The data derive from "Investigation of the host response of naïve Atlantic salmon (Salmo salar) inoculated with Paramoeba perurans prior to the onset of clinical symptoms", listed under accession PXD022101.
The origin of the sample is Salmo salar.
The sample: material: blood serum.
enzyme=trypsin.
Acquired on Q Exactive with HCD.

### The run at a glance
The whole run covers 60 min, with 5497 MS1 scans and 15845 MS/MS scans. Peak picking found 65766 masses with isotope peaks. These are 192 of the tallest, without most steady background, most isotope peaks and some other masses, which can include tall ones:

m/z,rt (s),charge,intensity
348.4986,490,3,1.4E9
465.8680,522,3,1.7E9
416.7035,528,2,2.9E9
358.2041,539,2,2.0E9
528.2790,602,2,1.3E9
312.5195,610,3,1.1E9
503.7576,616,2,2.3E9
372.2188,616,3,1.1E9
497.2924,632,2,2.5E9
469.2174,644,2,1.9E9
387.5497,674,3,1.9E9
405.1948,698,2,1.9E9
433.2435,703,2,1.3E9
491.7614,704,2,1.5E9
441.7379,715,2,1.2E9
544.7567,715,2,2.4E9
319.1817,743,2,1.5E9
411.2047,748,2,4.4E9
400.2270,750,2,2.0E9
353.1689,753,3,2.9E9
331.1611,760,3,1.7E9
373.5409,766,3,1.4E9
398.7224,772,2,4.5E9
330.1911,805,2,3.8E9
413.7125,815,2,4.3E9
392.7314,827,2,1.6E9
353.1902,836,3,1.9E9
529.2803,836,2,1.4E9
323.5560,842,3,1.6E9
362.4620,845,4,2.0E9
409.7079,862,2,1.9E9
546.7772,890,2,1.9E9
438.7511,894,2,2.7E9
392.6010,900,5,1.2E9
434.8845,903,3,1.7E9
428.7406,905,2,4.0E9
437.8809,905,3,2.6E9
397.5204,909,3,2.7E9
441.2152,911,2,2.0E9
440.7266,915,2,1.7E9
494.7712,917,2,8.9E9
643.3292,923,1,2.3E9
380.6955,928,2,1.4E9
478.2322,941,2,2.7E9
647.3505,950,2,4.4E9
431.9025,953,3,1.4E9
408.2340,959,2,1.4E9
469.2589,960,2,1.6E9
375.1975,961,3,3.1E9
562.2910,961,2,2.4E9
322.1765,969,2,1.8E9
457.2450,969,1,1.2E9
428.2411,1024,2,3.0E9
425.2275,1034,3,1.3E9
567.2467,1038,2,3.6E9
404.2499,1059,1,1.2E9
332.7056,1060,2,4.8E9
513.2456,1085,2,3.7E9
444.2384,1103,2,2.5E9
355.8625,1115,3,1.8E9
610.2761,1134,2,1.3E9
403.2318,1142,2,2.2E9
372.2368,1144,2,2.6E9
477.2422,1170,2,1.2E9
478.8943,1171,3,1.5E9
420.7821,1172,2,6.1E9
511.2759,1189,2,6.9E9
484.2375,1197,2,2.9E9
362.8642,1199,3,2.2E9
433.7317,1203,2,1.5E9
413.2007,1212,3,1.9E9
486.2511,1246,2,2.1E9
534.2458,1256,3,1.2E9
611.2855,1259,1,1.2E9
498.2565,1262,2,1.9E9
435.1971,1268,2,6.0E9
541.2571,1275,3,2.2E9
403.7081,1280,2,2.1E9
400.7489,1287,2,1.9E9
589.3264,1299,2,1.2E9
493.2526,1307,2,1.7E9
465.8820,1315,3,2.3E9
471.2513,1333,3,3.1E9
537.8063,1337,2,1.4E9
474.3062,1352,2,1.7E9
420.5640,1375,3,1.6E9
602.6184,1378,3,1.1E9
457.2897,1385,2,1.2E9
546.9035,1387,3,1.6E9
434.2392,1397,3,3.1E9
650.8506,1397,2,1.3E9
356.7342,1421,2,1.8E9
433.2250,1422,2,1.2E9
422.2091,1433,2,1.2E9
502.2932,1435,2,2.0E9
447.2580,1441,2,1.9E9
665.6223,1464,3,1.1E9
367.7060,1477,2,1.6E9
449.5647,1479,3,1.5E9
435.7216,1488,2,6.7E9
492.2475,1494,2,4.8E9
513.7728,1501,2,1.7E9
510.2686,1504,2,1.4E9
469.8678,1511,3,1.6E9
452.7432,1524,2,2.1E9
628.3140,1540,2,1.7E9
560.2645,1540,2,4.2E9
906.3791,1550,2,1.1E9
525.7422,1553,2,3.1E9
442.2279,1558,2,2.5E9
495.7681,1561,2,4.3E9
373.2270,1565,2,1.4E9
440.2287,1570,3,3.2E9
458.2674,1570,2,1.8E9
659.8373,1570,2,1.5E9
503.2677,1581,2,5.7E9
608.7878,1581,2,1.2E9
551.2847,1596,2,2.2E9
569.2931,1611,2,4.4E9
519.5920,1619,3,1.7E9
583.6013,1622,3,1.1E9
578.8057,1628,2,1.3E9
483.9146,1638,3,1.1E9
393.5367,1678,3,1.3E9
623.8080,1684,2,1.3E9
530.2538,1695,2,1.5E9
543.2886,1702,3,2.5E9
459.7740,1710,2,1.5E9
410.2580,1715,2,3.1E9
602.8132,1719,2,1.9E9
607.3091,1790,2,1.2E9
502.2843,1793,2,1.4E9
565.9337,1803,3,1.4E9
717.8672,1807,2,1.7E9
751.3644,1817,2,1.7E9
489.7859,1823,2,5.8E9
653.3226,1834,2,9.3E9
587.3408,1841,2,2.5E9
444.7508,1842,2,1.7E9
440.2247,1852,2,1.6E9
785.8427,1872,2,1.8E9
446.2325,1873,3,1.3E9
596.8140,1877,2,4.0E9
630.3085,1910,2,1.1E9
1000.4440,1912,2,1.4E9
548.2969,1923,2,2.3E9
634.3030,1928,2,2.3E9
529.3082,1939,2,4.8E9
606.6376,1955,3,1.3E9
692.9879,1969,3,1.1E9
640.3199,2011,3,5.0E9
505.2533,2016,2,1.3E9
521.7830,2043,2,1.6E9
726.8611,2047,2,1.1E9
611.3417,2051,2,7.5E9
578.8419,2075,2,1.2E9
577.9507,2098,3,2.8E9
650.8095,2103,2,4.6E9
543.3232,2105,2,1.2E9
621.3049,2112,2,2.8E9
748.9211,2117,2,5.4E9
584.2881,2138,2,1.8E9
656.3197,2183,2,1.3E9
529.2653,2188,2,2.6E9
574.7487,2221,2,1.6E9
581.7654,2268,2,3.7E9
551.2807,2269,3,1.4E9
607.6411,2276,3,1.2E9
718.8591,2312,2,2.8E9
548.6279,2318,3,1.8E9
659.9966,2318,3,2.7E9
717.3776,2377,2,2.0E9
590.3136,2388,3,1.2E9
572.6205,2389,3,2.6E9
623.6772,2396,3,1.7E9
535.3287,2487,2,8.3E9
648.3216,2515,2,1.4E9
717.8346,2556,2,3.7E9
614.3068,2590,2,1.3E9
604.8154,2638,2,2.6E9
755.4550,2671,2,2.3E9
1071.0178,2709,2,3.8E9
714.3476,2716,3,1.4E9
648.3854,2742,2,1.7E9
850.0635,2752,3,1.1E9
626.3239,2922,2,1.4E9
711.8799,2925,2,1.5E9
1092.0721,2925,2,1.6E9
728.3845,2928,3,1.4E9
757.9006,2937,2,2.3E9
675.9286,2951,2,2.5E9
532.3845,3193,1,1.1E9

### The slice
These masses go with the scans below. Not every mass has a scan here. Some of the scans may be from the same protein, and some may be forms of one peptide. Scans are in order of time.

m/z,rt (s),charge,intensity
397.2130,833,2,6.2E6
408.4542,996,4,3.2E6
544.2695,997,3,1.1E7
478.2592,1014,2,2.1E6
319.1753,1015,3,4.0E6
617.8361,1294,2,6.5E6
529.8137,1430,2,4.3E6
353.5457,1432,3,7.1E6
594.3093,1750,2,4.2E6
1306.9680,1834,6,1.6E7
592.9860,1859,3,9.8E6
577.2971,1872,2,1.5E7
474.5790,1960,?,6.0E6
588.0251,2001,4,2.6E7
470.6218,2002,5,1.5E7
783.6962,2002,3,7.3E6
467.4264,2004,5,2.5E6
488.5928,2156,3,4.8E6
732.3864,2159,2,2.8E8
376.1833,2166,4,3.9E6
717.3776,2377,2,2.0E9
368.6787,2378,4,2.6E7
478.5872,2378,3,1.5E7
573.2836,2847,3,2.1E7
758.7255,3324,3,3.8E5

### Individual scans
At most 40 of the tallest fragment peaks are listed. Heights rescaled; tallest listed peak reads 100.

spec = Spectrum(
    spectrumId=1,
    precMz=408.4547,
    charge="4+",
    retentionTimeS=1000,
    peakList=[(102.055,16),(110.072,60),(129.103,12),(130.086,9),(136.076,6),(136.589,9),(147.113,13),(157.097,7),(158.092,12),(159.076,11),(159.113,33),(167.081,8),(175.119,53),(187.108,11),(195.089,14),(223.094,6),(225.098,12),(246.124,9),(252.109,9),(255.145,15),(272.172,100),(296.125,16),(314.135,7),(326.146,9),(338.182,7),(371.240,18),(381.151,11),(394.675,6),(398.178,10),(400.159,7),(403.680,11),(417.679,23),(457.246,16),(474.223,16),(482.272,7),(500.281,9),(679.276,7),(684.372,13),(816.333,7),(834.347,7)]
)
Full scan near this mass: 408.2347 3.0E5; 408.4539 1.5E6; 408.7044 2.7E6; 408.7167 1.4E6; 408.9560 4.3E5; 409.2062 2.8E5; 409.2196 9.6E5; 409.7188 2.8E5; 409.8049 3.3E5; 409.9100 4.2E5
Peak annotations: 175.119 [y1 +R], 272.172 [y2 +P], 136.589 [y2²⁺], 371.240 [y3 +V], 500.281 [y4 +E], 684.372 [y6 +PS], 195.089 [b2 +HG], 252.109 [b3 +G], 381.151 [b4 +E], 834.347 [b8], 417.679 [b8²⁺], 474.223 [b9²⁺ +I], 158.092 [y1-NH3], 255.145 [y2-NH3], 482.272 [y4-H2O], 679.276 [b7-H2O], 816.333 [b8-H2O], 225.098 [internal SH], 296.125 [internal PSE-H2O], 314.135 [internal PSE], 326.146 [internal TSH], 338.182 [internal SHI], 102.055 [imm E], 110.072 [imm H]
Potential peptides:
  HGGEQTSHIPSEVPR (99%)
Source protein: a variant or close relative of Complement C3 (LOC106595495, A0A1S3QRL5)

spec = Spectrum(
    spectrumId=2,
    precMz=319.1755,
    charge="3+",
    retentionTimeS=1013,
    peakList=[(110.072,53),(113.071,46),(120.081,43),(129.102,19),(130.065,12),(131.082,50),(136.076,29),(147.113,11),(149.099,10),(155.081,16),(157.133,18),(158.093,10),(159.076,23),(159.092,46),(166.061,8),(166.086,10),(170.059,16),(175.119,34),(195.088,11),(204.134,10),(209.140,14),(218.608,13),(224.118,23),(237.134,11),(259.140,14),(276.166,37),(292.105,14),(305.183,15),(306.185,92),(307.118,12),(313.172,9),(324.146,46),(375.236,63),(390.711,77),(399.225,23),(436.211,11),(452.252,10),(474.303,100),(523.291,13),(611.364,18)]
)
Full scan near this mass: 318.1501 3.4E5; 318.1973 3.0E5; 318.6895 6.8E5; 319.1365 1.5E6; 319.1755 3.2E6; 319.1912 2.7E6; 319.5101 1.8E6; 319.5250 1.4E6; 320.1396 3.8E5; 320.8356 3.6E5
Peak annotations: 175.119 [y1 +R], 276.166 [y2 +T], 375.236 [y3 +V], 474.303 [y4 +V], 611.364 [y5 +H], 306.185 [y5²⁺], 399.225 [y6²⁺ +W], 159.076 [b2 +GT], 158.093 [y1-NH3], 259.140 [y2-NH3], 390.711 [y6-NH3²⁺], 131.082 [a2], 313.172 [precursor-H2O³⁺], 209.140 [internal HV-CO], 237.134 [internal HV], 324.146 [internal WH], 110.072 [imm H], 159.092 [imm W]
Potential peptides:
  GTWHVVTR (99%)
Source protein: Complement C3 (LOC106595495, A0A1S3QRL5)

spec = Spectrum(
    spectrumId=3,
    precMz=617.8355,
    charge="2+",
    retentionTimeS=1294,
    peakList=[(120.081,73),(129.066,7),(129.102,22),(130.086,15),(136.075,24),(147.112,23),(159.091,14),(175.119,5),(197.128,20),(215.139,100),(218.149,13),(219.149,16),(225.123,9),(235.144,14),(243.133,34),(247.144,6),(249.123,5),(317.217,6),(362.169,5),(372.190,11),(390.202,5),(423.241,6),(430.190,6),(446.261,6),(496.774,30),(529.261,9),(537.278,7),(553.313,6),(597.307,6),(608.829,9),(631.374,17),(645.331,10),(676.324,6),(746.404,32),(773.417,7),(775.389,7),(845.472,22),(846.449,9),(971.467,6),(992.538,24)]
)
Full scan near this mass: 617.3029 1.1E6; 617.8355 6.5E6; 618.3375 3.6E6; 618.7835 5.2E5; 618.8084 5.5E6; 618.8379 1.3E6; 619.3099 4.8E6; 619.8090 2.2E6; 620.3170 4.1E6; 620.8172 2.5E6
Peak annotations: 147.112 [y1 +K], 218.149 [y2 +A], 317.217 [y3 +V], 446.261 [y4 +E], 631.374 [y5 +K[Carbamidomethyl]], 746.404 [y6 +D], 845.472 [y7 +V], 423.241 [y7²⁺], 992.538 [y8 +F], 496.774 [y8²⁺], 553.313 [y9²⁺ +I], 243.133 [b2 +EI], 390.202 [b3 +F], 129.102 [y1-H2O], 130.086 [y1-NH3], 225.123 [b2-H2O], 372.190 [b3-H2O], 215.139 [a2], 608.829 [precursor-H2O²⁺], 219.149 [internal FV-CO], 247.144 [internal FV], 362.169 [internal FVD], 430.190 [internal DK[Carbamidomethyl]E], 529.261 [internal VDK[Carbamidomethyl]E], 120.081 [imm F]
Potential peptides:
  EIFVDK[Carbamidomethyl]EVAK (75%)
Source protein: Complement C3 (LOC106595495, A0A1S3QRL5), if the peptide is right

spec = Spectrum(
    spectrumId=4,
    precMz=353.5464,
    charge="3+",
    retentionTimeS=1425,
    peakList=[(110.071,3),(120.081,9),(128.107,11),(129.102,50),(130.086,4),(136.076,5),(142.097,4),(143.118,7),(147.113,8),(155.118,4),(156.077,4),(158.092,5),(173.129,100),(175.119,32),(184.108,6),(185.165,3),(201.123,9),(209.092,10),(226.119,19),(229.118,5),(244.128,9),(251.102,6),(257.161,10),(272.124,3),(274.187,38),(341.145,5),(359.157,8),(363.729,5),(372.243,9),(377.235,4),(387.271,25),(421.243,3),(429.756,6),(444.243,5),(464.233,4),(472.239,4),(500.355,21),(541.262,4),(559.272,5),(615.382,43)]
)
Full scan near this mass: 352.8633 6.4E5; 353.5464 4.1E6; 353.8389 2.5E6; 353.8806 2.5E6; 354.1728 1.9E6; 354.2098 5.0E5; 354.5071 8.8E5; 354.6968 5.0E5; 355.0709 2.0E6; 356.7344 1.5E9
Peak annotations: 175.119 [y1 +R], 274.187 [y2 +V], 387.271 [y3 +I], 500.355 [y4 +L], 615.382 [y5 +D], 372.243 [y6²⁺ +K], 429.756 [y7²⁺ +D], 201.123 [b2 +SI], 444.243 [b4 +DK], 559.272 [b5 +D], 158.092 [y1-NH3], 257.161 [y2-NH3], 363.729 [y6-NH3²⁺], 421.243 [y7-NH3²⁺], 541.262 [b5-H2O], 173.129 [a2], 229.118 [internal ID], 244.128 [internal DK], 359.157 [internal DKD], 472.239 [internal IDKD]
Potential peptides:
  SIDKDLIVR (99%)
Source protein: a variant or close relative of Complement C3 (LOC106595495, A0A1S3QRL5)

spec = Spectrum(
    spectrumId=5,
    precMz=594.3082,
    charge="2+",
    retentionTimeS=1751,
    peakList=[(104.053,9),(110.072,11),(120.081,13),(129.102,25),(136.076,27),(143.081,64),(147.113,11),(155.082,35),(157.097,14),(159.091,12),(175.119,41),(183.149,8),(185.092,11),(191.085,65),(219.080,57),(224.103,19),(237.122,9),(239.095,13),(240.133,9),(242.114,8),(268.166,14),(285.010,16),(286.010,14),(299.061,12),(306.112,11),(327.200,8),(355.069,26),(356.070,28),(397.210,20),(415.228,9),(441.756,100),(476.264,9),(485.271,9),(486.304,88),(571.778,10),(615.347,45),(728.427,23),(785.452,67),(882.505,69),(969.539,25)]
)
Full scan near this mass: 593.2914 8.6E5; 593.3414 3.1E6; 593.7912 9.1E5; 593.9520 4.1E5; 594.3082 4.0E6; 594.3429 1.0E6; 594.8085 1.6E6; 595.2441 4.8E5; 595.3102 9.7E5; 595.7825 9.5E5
Peak annotations: 175.119 [y1 +R], 486.304 [y4 +PLT], 615.347 [y5 +E], 728.427 [y6 +L], 785.452 [y7 +G], 882.505 [y8 +P], 441.756 [y8²⁺], 969.539 [y9 +S], 485.271 [y9²⁺], 219.080 [b2 +SM], 306.112 [b3 +S], 476.264 [y9-H2O²⁺], 191.085 [a2], 155.082 [internal PG], 157.097 [internal SP-CO], 185.092 [internal SP], 224.103 [internal SPG-H2O], 242.114 [internal SPG], 268.166 [internal PGL], 397.210 [internal PGLE], 104.053 [imm M]
Potential peptides:
  SMSPGLEPLTR (99%)
Source protein: Complement C3 (LOC106595495, A0A1S3QRL5)

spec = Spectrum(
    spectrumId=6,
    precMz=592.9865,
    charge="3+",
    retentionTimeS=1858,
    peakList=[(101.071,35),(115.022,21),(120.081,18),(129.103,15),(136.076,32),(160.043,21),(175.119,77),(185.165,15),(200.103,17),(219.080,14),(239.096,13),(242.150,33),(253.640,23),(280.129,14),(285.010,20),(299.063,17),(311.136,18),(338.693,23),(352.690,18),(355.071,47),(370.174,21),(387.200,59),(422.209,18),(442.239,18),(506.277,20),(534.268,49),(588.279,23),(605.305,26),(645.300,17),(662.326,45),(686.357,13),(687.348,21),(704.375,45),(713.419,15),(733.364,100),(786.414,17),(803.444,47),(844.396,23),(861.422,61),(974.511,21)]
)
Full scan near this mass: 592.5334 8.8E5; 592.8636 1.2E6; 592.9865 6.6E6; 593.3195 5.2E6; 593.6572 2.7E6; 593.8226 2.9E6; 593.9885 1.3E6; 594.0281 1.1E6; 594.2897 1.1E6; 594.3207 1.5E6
Peak annotations: 175.119 [y1 +R], 387.200 [y3 +PD], 534.268 [y4 +F], 662.326 [y5 +Q], 733.364 [y6 +A], 861.422 [y7 +Q], 974.511 [y8 +L], 442.239 [b3 +QK[Carbamidomethyl]Q], 605.305 [b4 +Y], 704.375 [b5 +V], 352.690 [b5²⁺], 803.444 [b6 +V], 370.174 [y3-NH3], 645.300 [y5-NH3], 844.396 [y7-NH3], 422.209 [y7-H2O²⁺], 588.279 [b4-NH3], 686.357 [b5-H2O], 687.348 [b5-NH3], 786.414 [b6-NH3], 101.071 [a1], 200.103 [internal QA], 242.150 [internal LQ], 120.081 [imm F], 136.076 [imm Y]
Potential peptides:
  QK[Carbamidomethyl]QYVVLQAQFPDR (55%)
  [Carbamidomethyl]-QKQYVVLQAQFPDR (20%)
Localization is not certain.
Source protein: Complement C3 (LOC106595495, A0A1S3QRL5), if the peptide is right

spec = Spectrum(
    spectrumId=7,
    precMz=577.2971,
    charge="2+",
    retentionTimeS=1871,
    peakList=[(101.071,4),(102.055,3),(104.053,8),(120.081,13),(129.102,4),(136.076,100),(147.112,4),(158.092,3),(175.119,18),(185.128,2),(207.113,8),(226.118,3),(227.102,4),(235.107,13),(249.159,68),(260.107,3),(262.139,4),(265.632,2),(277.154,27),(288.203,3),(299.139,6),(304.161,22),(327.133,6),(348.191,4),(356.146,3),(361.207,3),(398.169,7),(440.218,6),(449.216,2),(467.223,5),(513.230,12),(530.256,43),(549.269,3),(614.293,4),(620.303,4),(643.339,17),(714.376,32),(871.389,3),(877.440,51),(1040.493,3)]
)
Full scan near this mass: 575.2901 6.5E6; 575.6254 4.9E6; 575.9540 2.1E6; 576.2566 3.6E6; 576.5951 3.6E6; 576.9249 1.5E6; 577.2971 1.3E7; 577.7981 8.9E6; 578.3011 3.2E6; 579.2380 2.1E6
Peak annotations: 175.119 [y1 +R], 304.161 [y2 +E], 530.256 [y4 +PE], 265.632 [y4²⁺], 643.339 [y5 +L], 714.376 [y6 +A], 877.440 [y7 +Y], 277.154 [b2 +LY], 440.218 [b3 +Y], 158.092 [y1-NH3], 513.230 [y4-NH3], 249.159 [a2], 185.128 [internal AL], 207.113 [internal YA-CO], 227.102 [internal PE], 235.107 [internal YA], 299.139 [internal YY-CO], 327.133 [internal YY], 348.191 [internal YAL], 356.146 [internal PEE], 398.169 [internal YYA], 102.055 [imm E], 136.076 [imm Y]
Potential peptides:
  LYYALPEER (99%)
Source protein: a variant or close relative of Complement C3 (LOC106595495, A0A1S3QRL5)

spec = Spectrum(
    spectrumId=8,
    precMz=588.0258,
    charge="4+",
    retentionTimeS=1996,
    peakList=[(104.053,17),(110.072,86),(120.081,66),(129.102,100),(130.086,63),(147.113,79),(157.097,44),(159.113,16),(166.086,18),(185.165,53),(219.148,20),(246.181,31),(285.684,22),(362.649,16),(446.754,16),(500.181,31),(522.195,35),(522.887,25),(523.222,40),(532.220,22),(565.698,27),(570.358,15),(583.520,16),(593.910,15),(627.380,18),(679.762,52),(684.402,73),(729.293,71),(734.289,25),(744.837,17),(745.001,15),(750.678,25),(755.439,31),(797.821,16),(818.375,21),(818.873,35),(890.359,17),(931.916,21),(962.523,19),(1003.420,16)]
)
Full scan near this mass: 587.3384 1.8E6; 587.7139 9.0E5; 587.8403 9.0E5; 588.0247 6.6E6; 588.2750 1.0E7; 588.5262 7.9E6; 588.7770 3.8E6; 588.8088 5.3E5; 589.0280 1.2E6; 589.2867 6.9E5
Peak annotations: 147.113 [y1 +K], 246.181 [y2 +V], 570.358 [y5 +PLN], 285.684 [y5²⁺], 627.380 [y6 +G], 684.402 [y7 +G], 755.439 [y8 +A], 446.754 [y9²⁺ +H], 744.837 [y14²⁺], 818.375 [y15²⁺ +F], 750.678 [y21³⁺], 157.097 [b2 +VG], 797.821 [b14²⁺], 890.359 [b17²⁺ +AGG], 130.086 [y1-NH3], 129.102 [a2], 583.520 [precursor-H2O⁴⁺], 110.072 [imm H], 120.081 [imm F], 818.873 [y15²⁺+i]
Potential peptides:
  VGSNENIFVESQDHAGGPLNVK with a calcium ion in place of two protons (+37.947 Da); the site is not settled (90%)
Source protein: Complement C3 (LOC106595495, A0A1S3QRL5)

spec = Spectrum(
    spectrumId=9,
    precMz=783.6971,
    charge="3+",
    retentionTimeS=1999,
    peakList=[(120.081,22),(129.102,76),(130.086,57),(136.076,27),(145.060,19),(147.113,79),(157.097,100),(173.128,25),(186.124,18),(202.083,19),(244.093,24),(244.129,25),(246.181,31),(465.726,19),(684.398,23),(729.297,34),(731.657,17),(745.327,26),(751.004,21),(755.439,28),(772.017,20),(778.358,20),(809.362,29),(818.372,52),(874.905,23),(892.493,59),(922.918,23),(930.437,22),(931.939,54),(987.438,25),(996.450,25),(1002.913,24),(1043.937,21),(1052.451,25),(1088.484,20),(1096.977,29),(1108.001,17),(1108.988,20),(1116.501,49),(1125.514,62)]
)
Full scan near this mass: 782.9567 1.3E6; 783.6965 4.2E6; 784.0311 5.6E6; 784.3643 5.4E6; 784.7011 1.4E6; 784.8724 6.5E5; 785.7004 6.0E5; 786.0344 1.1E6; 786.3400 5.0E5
The same neutral mass as scan 8, in a different charge state and at about the same time. A modification may sit on another residue here, which would move the fragments between the two sites. Shared peaks include scan 8's b2, y1, y2, y7, y8 and y15²⁺.
Peak annotations: 147.113 [y1 +K], 246.181 [y2 +V], 684.398 [y7], 755.439 [y8 +A], 892.493 [y9 +H], 818.372 [y15²⁺], 874.905 [y16²⁺ +I], 931.939 [y17²⁺ +N], 996.450 [y18²⁺ +E], 1096.977 [y20²⁺ +SN], 1125.514 [y21²⁺ +G], 157.097 [b2 +VG], 244.129 [b3 +S], 1052.451 [b20²⁺], 130.086 [y1-NH3], 809.362 [y15-H2O²⁺], 922.918 [y17-H2O²⁺], 987.438 [y18-H2O²⁺], 1088.484 [y20-NH3²⁺], 1116.501 [y21-H2O²⁺], 1043.937 [b20-NH3²⁺], 129.102 [a2], 145.060 [internal GS], 202.083 [internal SN], 244.093 [internal NE], 120.081 [imm F]
Potential peptides:
  VGSNENIFVESQDHAGGPLNVK with a calcium ion in place of two protons (+37.947 Da); the site is not settled (90%)
Source protein: Complement C3 (LOC106595495, A0A1S3QRL5)

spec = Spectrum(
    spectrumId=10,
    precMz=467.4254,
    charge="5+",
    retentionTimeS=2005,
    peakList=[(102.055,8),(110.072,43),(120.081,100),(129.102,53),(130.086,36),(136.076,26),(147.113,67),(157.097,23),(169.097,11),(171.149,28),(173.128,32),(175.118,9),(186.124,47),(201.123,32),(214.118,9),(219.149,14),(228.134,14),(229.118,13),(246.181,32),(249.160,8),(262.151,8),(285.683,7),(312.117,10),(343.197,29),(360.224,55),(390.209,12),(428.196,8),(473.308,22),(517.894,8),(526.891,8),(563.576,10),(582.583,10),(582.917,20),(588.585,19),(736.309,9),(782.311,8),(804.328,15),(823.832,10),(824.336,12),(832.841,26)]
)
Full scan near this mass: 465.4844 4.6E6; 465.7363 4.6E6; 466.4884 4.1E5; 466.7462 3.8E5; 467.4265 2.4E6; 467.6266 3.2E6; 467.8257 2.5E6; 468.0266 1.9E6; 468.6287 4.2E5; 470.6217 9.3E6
Peak annotations: 147.113 [y1 +K], 246.181 [y2 +V], 360.224 [y3 +N], 473.308 [y4 +L], 285.683 [y5²⁺ +P], 157.097 [b2 +VG], 130.086 [y1-NH3], 343.197 [y3-NH3], 129.102 [a2], 186.124 [internal NV-CO], 201.123 [internal VE-CO], 214.118 [internal NV], 228.134 [internal NI], 229.118 [internal VE], 102.055 [imm E], 110.072 [imm H], 120.081 [imm F]
Potential peptides:
  VGSNENIFVESQDHAGGPLNVK, carrying a sodium ion in place of a proton (+21.982 Da) at an undetermined site (40%)
Source protein: Complement C3 (LOC106595495, A0A1S3QRL5), if the peptide is right

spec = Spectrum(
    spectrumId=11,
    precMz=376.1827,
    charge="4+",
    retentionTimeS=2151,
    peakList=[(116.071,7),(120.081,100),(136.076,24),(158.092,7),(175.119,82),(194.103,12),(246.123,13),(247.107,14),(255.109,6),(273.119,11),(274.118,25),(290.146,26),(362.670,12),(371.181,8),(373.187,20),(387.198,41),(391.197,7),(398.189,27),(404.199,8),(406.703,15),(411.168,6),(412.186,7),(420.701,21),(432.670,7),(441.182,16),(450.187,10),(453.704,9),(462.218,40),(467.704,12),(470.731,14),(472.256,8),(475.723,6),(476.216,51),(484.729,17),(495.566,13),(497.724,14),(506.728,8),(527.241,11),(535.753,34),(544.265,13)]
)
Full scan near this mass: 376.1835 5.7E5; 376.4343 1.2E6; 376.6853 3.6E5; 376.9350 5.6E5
Peak annotations: none
Potential peptides: unassigned

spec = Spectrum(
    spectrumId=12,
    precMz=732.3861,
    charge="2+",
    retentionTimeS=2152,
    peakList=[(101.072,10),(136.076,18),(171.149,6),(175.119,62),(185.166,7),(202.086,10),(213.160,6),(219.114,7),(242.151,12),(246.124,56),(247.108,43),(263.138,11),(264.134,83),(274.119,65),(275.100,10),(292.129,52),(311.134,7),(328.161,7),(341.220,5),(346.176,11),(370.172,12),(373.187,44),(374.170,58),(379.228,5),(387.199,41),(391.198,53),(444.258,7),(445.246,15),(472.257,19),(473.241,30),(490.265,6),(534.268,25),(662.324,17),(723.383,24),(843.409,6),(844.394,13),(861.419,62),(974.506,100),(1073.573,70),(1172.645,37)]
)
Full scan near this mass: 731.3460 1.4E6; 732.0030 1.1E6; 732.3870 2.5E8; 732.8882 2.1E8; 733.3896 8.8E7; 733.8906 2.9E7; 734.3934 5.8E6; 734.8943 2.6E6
Peak annotations: 175.119 [y1 +R], 387.199 [y3 +PD], 534.268 [y4 +F], 662.324 [y5 +Q], 861.419 [y7 +QA], 974.506 [y8 +L], 1073.573 [y9 +V], 1172.645 [y10 +V], 292.129 [b2 +QY], 391.198 [b3 +V], 490.265 [b4 +V], 370.172 [y3-NH3], 843.409 [y7-H2O], 844.394 [y7-NH3], 274.119 [b2-H2O], 275.100 [b2-NH3], 373.187 [b3-H2O], 374.170 [b3-NH3], 472.257 [b4-H2O], 473.241 [b4-NH3], 101.072 [a1], 264.134 [a2], 723.383 [precursor-H2O²⁺], 185.166 [internal VL-CO], 213.160 [internal VL], 242.151 [internal LQ], 263.138 [internal YV], 328.161 [internal QAQ], 341.220 [internal VLQ], 136.076 [imm Y]
Potential peptides:
  QYVVLQAQFPDR (99%)
Source protein: Complement C3 (LOC106595495, A0A1S3QRL5)

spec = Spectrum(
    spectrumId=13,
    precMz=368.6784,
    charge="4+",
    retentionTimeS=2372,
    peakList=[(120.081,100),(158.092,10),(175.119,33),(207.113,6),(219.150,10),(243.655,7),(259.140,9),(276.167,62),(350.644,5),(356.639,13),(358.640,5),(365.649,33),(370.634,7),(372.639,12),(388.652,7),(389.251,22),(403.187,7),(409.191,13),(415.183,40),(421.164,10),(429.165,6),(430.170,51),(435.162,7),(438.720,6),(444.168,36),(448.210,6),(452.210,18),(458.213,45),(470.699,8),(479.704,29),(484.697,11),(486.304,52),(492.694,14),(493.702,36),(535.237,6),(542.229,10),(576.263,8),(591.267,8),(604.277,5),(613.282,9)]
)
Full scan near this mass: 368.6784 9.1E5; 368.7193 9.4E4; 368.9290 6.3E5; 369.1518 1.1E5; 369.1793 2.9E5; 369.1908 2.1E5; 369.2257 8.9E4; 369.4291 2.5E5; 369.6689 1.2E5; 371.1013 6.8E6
Peak annotations: 175.119 [y1 +R], 276.167 [y2 +T], 389.251 [y3 +L], 486.304 [y4 +P], 243.655 [y4²⁺], 613.282 [y11²⁺], 158.092 [y1-NH3], 259.140 [y2-NH3], 604.277 [y11-H2O²⁺], 219.150 [a2], 120.081 [imm F]
Potential peptides:
  VFSMSPGLEPLTR + a calcium ion in place of two protons (+37.947 Da) (site open) (40%)
Source protein: Complement C3 (LOC106595495, A0A1S3QRL5), if the peptide is right

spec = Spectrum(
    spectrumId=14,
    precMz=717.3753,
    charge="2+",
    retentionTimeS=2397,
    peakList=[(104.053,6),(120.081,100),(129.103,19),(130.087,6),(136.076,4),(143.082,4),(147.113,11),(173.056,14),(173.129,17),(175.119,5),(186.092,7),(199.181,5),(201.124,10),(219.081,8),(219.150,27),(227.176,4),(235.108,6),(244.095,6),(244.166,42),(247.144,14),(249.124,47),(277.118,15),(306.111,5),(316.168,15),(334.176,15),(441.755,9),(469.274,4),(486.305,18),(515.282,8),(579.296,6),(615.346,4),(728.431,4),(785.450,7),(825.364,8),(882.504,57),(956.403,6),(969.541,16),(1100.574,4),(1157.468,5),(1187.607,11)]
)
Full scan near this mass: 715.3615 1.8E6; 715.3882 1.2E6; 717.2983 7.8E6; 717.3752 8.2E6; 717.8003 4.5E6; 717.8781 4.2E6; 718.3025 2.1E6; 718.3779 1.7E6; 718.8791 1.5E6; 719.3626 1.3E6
Relative to scan 5, the neutral mass is about 246.13 Da heavier. Shared peaks include that scan's y1, y4, y5, y6, y7, y8, y8²⁺ and y9.
Peak annotations: 175.119 [y1 +R], 486.305 [y4 +PLT], 615.346 [y5 +E], 728.431 [y6 +L], 785.450 [y7 +G], 882.504 [y8 +P], 441.755 [y8²⁺], 969.541 [y9 +S], 1100.574 [y10 +M], 1187.607 [y11 +S], 247.144 [b2 +VF], 334.176 [b3 +S], 469.274 [y4-NH3], 316.168 [b3-H2O], 219.150 [a2], 219.081 [internal SM], 235.108 [internal FS], 306.111 [internal SMS], 104.053 [imm M], 120.081 [imm F]
Potential peptides:
  VFSMSPGLEPLTR (99%)
Source protein: Complement C3 (LOC106595495, A0A1S3QRL5)

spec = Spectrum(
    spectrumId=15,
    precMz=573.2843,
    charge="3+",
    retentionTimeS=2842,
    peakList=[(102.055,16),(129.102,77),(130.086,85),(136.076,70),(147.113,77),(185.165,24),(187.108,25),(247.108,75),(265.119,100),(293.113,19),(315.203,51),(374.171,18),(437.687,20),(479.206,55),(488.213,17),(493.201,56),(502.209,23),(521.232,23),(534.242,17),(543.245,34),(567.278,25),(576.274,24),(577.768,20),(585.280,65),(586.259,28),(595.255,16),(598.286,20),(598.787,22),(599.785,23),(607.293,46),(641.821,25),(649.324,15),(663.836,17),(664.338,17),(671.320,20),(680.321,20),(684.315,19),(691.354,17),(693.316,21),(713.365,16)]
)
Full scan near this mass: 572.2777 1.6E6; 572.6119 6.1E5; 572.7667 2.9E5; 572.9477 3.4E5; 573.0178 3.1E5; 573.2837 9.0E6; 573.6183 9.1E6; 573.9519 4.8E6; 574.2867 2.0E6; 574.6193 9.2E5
Peak annotations: 147.113 [y1 +K], 315.203 [y3 +PA], 607.293 [y11²⁺], 663.836 [y12²⁺ +L], 713.365 [y13²⁺ +V], 293.113 [b2 +EY], 129.102 [y1-H2O], 130.086 [y1-NH3], 598.286 [y11-H2O²⁺], 374.171 [b3-H2O], 102.055 [a1], 265.119 [a2], 567.278 [precursor-H2O³⁺], 187.108 [internal VS], 136.076 [imm Y], 598.787 [y11-H2O²⁺+i], 664.338 [y12²⁺+i]
Potential peptides:
  EYVLPSFEVSLTPAK and a calcium ion in place of two protons (+37.947 Da), position not fixed by the fragments (40%)
Source protein: Complement C3 (LOC106595495, A0A1S3QRL5), if the peptide is right

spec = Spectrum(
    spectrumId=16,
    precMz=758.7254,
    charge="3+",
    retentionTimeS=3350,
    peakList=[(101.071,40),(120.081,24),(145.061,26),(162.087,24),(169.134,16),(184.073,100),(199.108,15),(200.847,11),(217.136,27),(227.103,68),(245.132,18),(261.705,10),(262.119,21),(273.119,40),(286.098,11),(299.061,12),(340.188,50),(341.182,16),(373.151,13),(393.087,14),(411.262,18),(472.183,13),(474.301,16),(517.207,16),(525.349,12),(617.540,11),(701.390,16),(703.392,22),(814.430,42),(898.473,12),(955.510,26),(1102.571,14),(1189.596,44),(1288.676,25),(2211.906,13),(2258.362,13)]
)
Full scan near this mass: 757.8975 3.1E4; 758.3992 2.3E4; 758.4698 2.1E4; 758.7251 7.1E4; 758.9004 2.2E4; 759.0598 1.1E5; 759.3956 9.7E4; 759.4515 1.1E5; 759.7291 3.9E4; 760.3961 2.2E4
Peak annotations: 474.301 [y4], 898.473 [y7 +TWH], 955.510 [y8 +G], 1102.571 [y9 +F], 1189.596 [y10 +S], 1288.676 [y11 +V], 701.390 [y12²⁺ +I], 814.430 [y14²⁺ +PE], 145.061 [b2 +SG], 273.119 [b3 +Q], 517.207 [b5-NH3], 340.188 [internal LPE], 101.071 [imm Q], 120.081 [imm F]
Potential peptides:
  SGQFNLPEIVSFGTWHVVTR (99%)
Source protein: Complement C3 (LOC106595495, A0A1S3QRL5)

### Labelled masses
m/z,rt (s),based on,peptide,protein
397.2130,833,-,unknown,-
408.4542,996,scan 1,HGGEQTSHIPSEVPR,a variant or close relative of Complement C3 (A0A1S3QRL5)
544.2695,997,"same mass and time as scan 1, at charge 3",HGGEQTSHIPSEVPR,a variant or close relative of Complement C3 (A0A1S3QRL5)
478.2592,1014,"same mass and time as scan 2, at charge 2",GTWHVVTR,Complement C3 (A0A1S3QRL5)
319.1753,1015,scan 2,GTWHVVTR,Complement C3 (A0A1S3QRL5)
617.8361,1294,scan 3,EIFVDK[Carbamidomethyl]EVAK (uncertain),"Complement C3 (A0A1S3QRL5), if the peptide is right"
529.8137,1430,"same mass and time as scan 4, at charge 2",SIDKDLIVR,a variant or close relative of Complement C3 (A0A1S3QRL5)
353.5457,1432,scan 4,SIDKDLIVR,a variant or close relative of Complement C3 (A0A1S3QRL5)
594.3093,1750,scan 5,SMSPGLEPLTR,Complement C3 (A0A1S3QRL5)
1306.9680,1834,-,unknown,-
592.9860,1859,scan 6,QK[Carbamidomethyl]QYVVLQAQFPDR (uncertain),"Complement C3 (A0A1S3QRL5), if the peptide is right"
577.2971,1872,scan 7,LYYALPEER,a variant or close relative of Complement C3 (A0A1S3QRL5)
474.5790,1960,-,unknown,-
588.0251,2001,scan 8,VGSNENIFVESQDHAGGPLNVK with a calcium ion in place of two protons (+37.947 Da); the site is not settled,Complement C3 (A0A1S3QRL5)
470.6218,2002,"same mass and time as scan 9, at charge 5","VGSNENIFVESQDHAGGPLNVK plus a calcium ion in place of two protons (+37.947 Da), site not determined",Complement C3 (A0A1S3QRL5)
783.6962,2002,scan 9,VGSNENIFVESQDHAGGPLNVK with a calcium ion in place of two protons (+37.947 Da); the site is not settled,Complement C3 (A0A1S3QRL5)
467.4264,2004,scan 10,"VGSNENIFVESQDHAGGPLNVK plus a sodium ion in place of a proton (+21.982 Da), site not determined (only a guess)","Complement C3 (A0A1S3QRL5), if the peptide is right"
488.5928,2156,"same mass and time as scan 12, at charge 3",QYVVLQAQFPDR,Complement C3 (A0A1S3QRL5)
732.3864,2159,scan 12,QYVVLQAQFPDR,Complement C3 (A0A1S3QRL5)
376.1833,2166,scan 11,unknown,-
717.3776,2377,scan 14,VFSMSPGLEPLTR,Complement C3 (A0A1S3QRL5)
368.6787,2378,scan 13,VFSMSPGLEPLTR with a calcium ion in place of two protons (+37.947 Da); the site is not settled (only a guess),"Complement C3 (A0A1S3QRL5), if the peptide is right"
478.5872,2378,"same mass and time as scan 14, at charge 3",VFSMSPGLEPLTR,Complement C3 (A0A1S3QRL5)
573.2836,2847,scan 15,EYVLPSFEVSLTPAK with a calcium ion in place of two protons (+37.947 Da) (unlocalised) (only a guess),"Complement C3 (A0A1S3QRL5), if the peptide is right"
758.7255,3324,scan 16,SGQFNLPEIVSFGTWHVVTR,Complement C3 (A0A1S3QRL5)

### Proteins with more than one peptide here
- Scans 1, 2, 4, 5, 7, 8, 9, 12, 14 and 16: 9 peptides of Complement C3 (LOC106595495, A0A1S3QRL5) or of its close relatives. Scans 3, 6, 10, 13 and 15 may belong here too.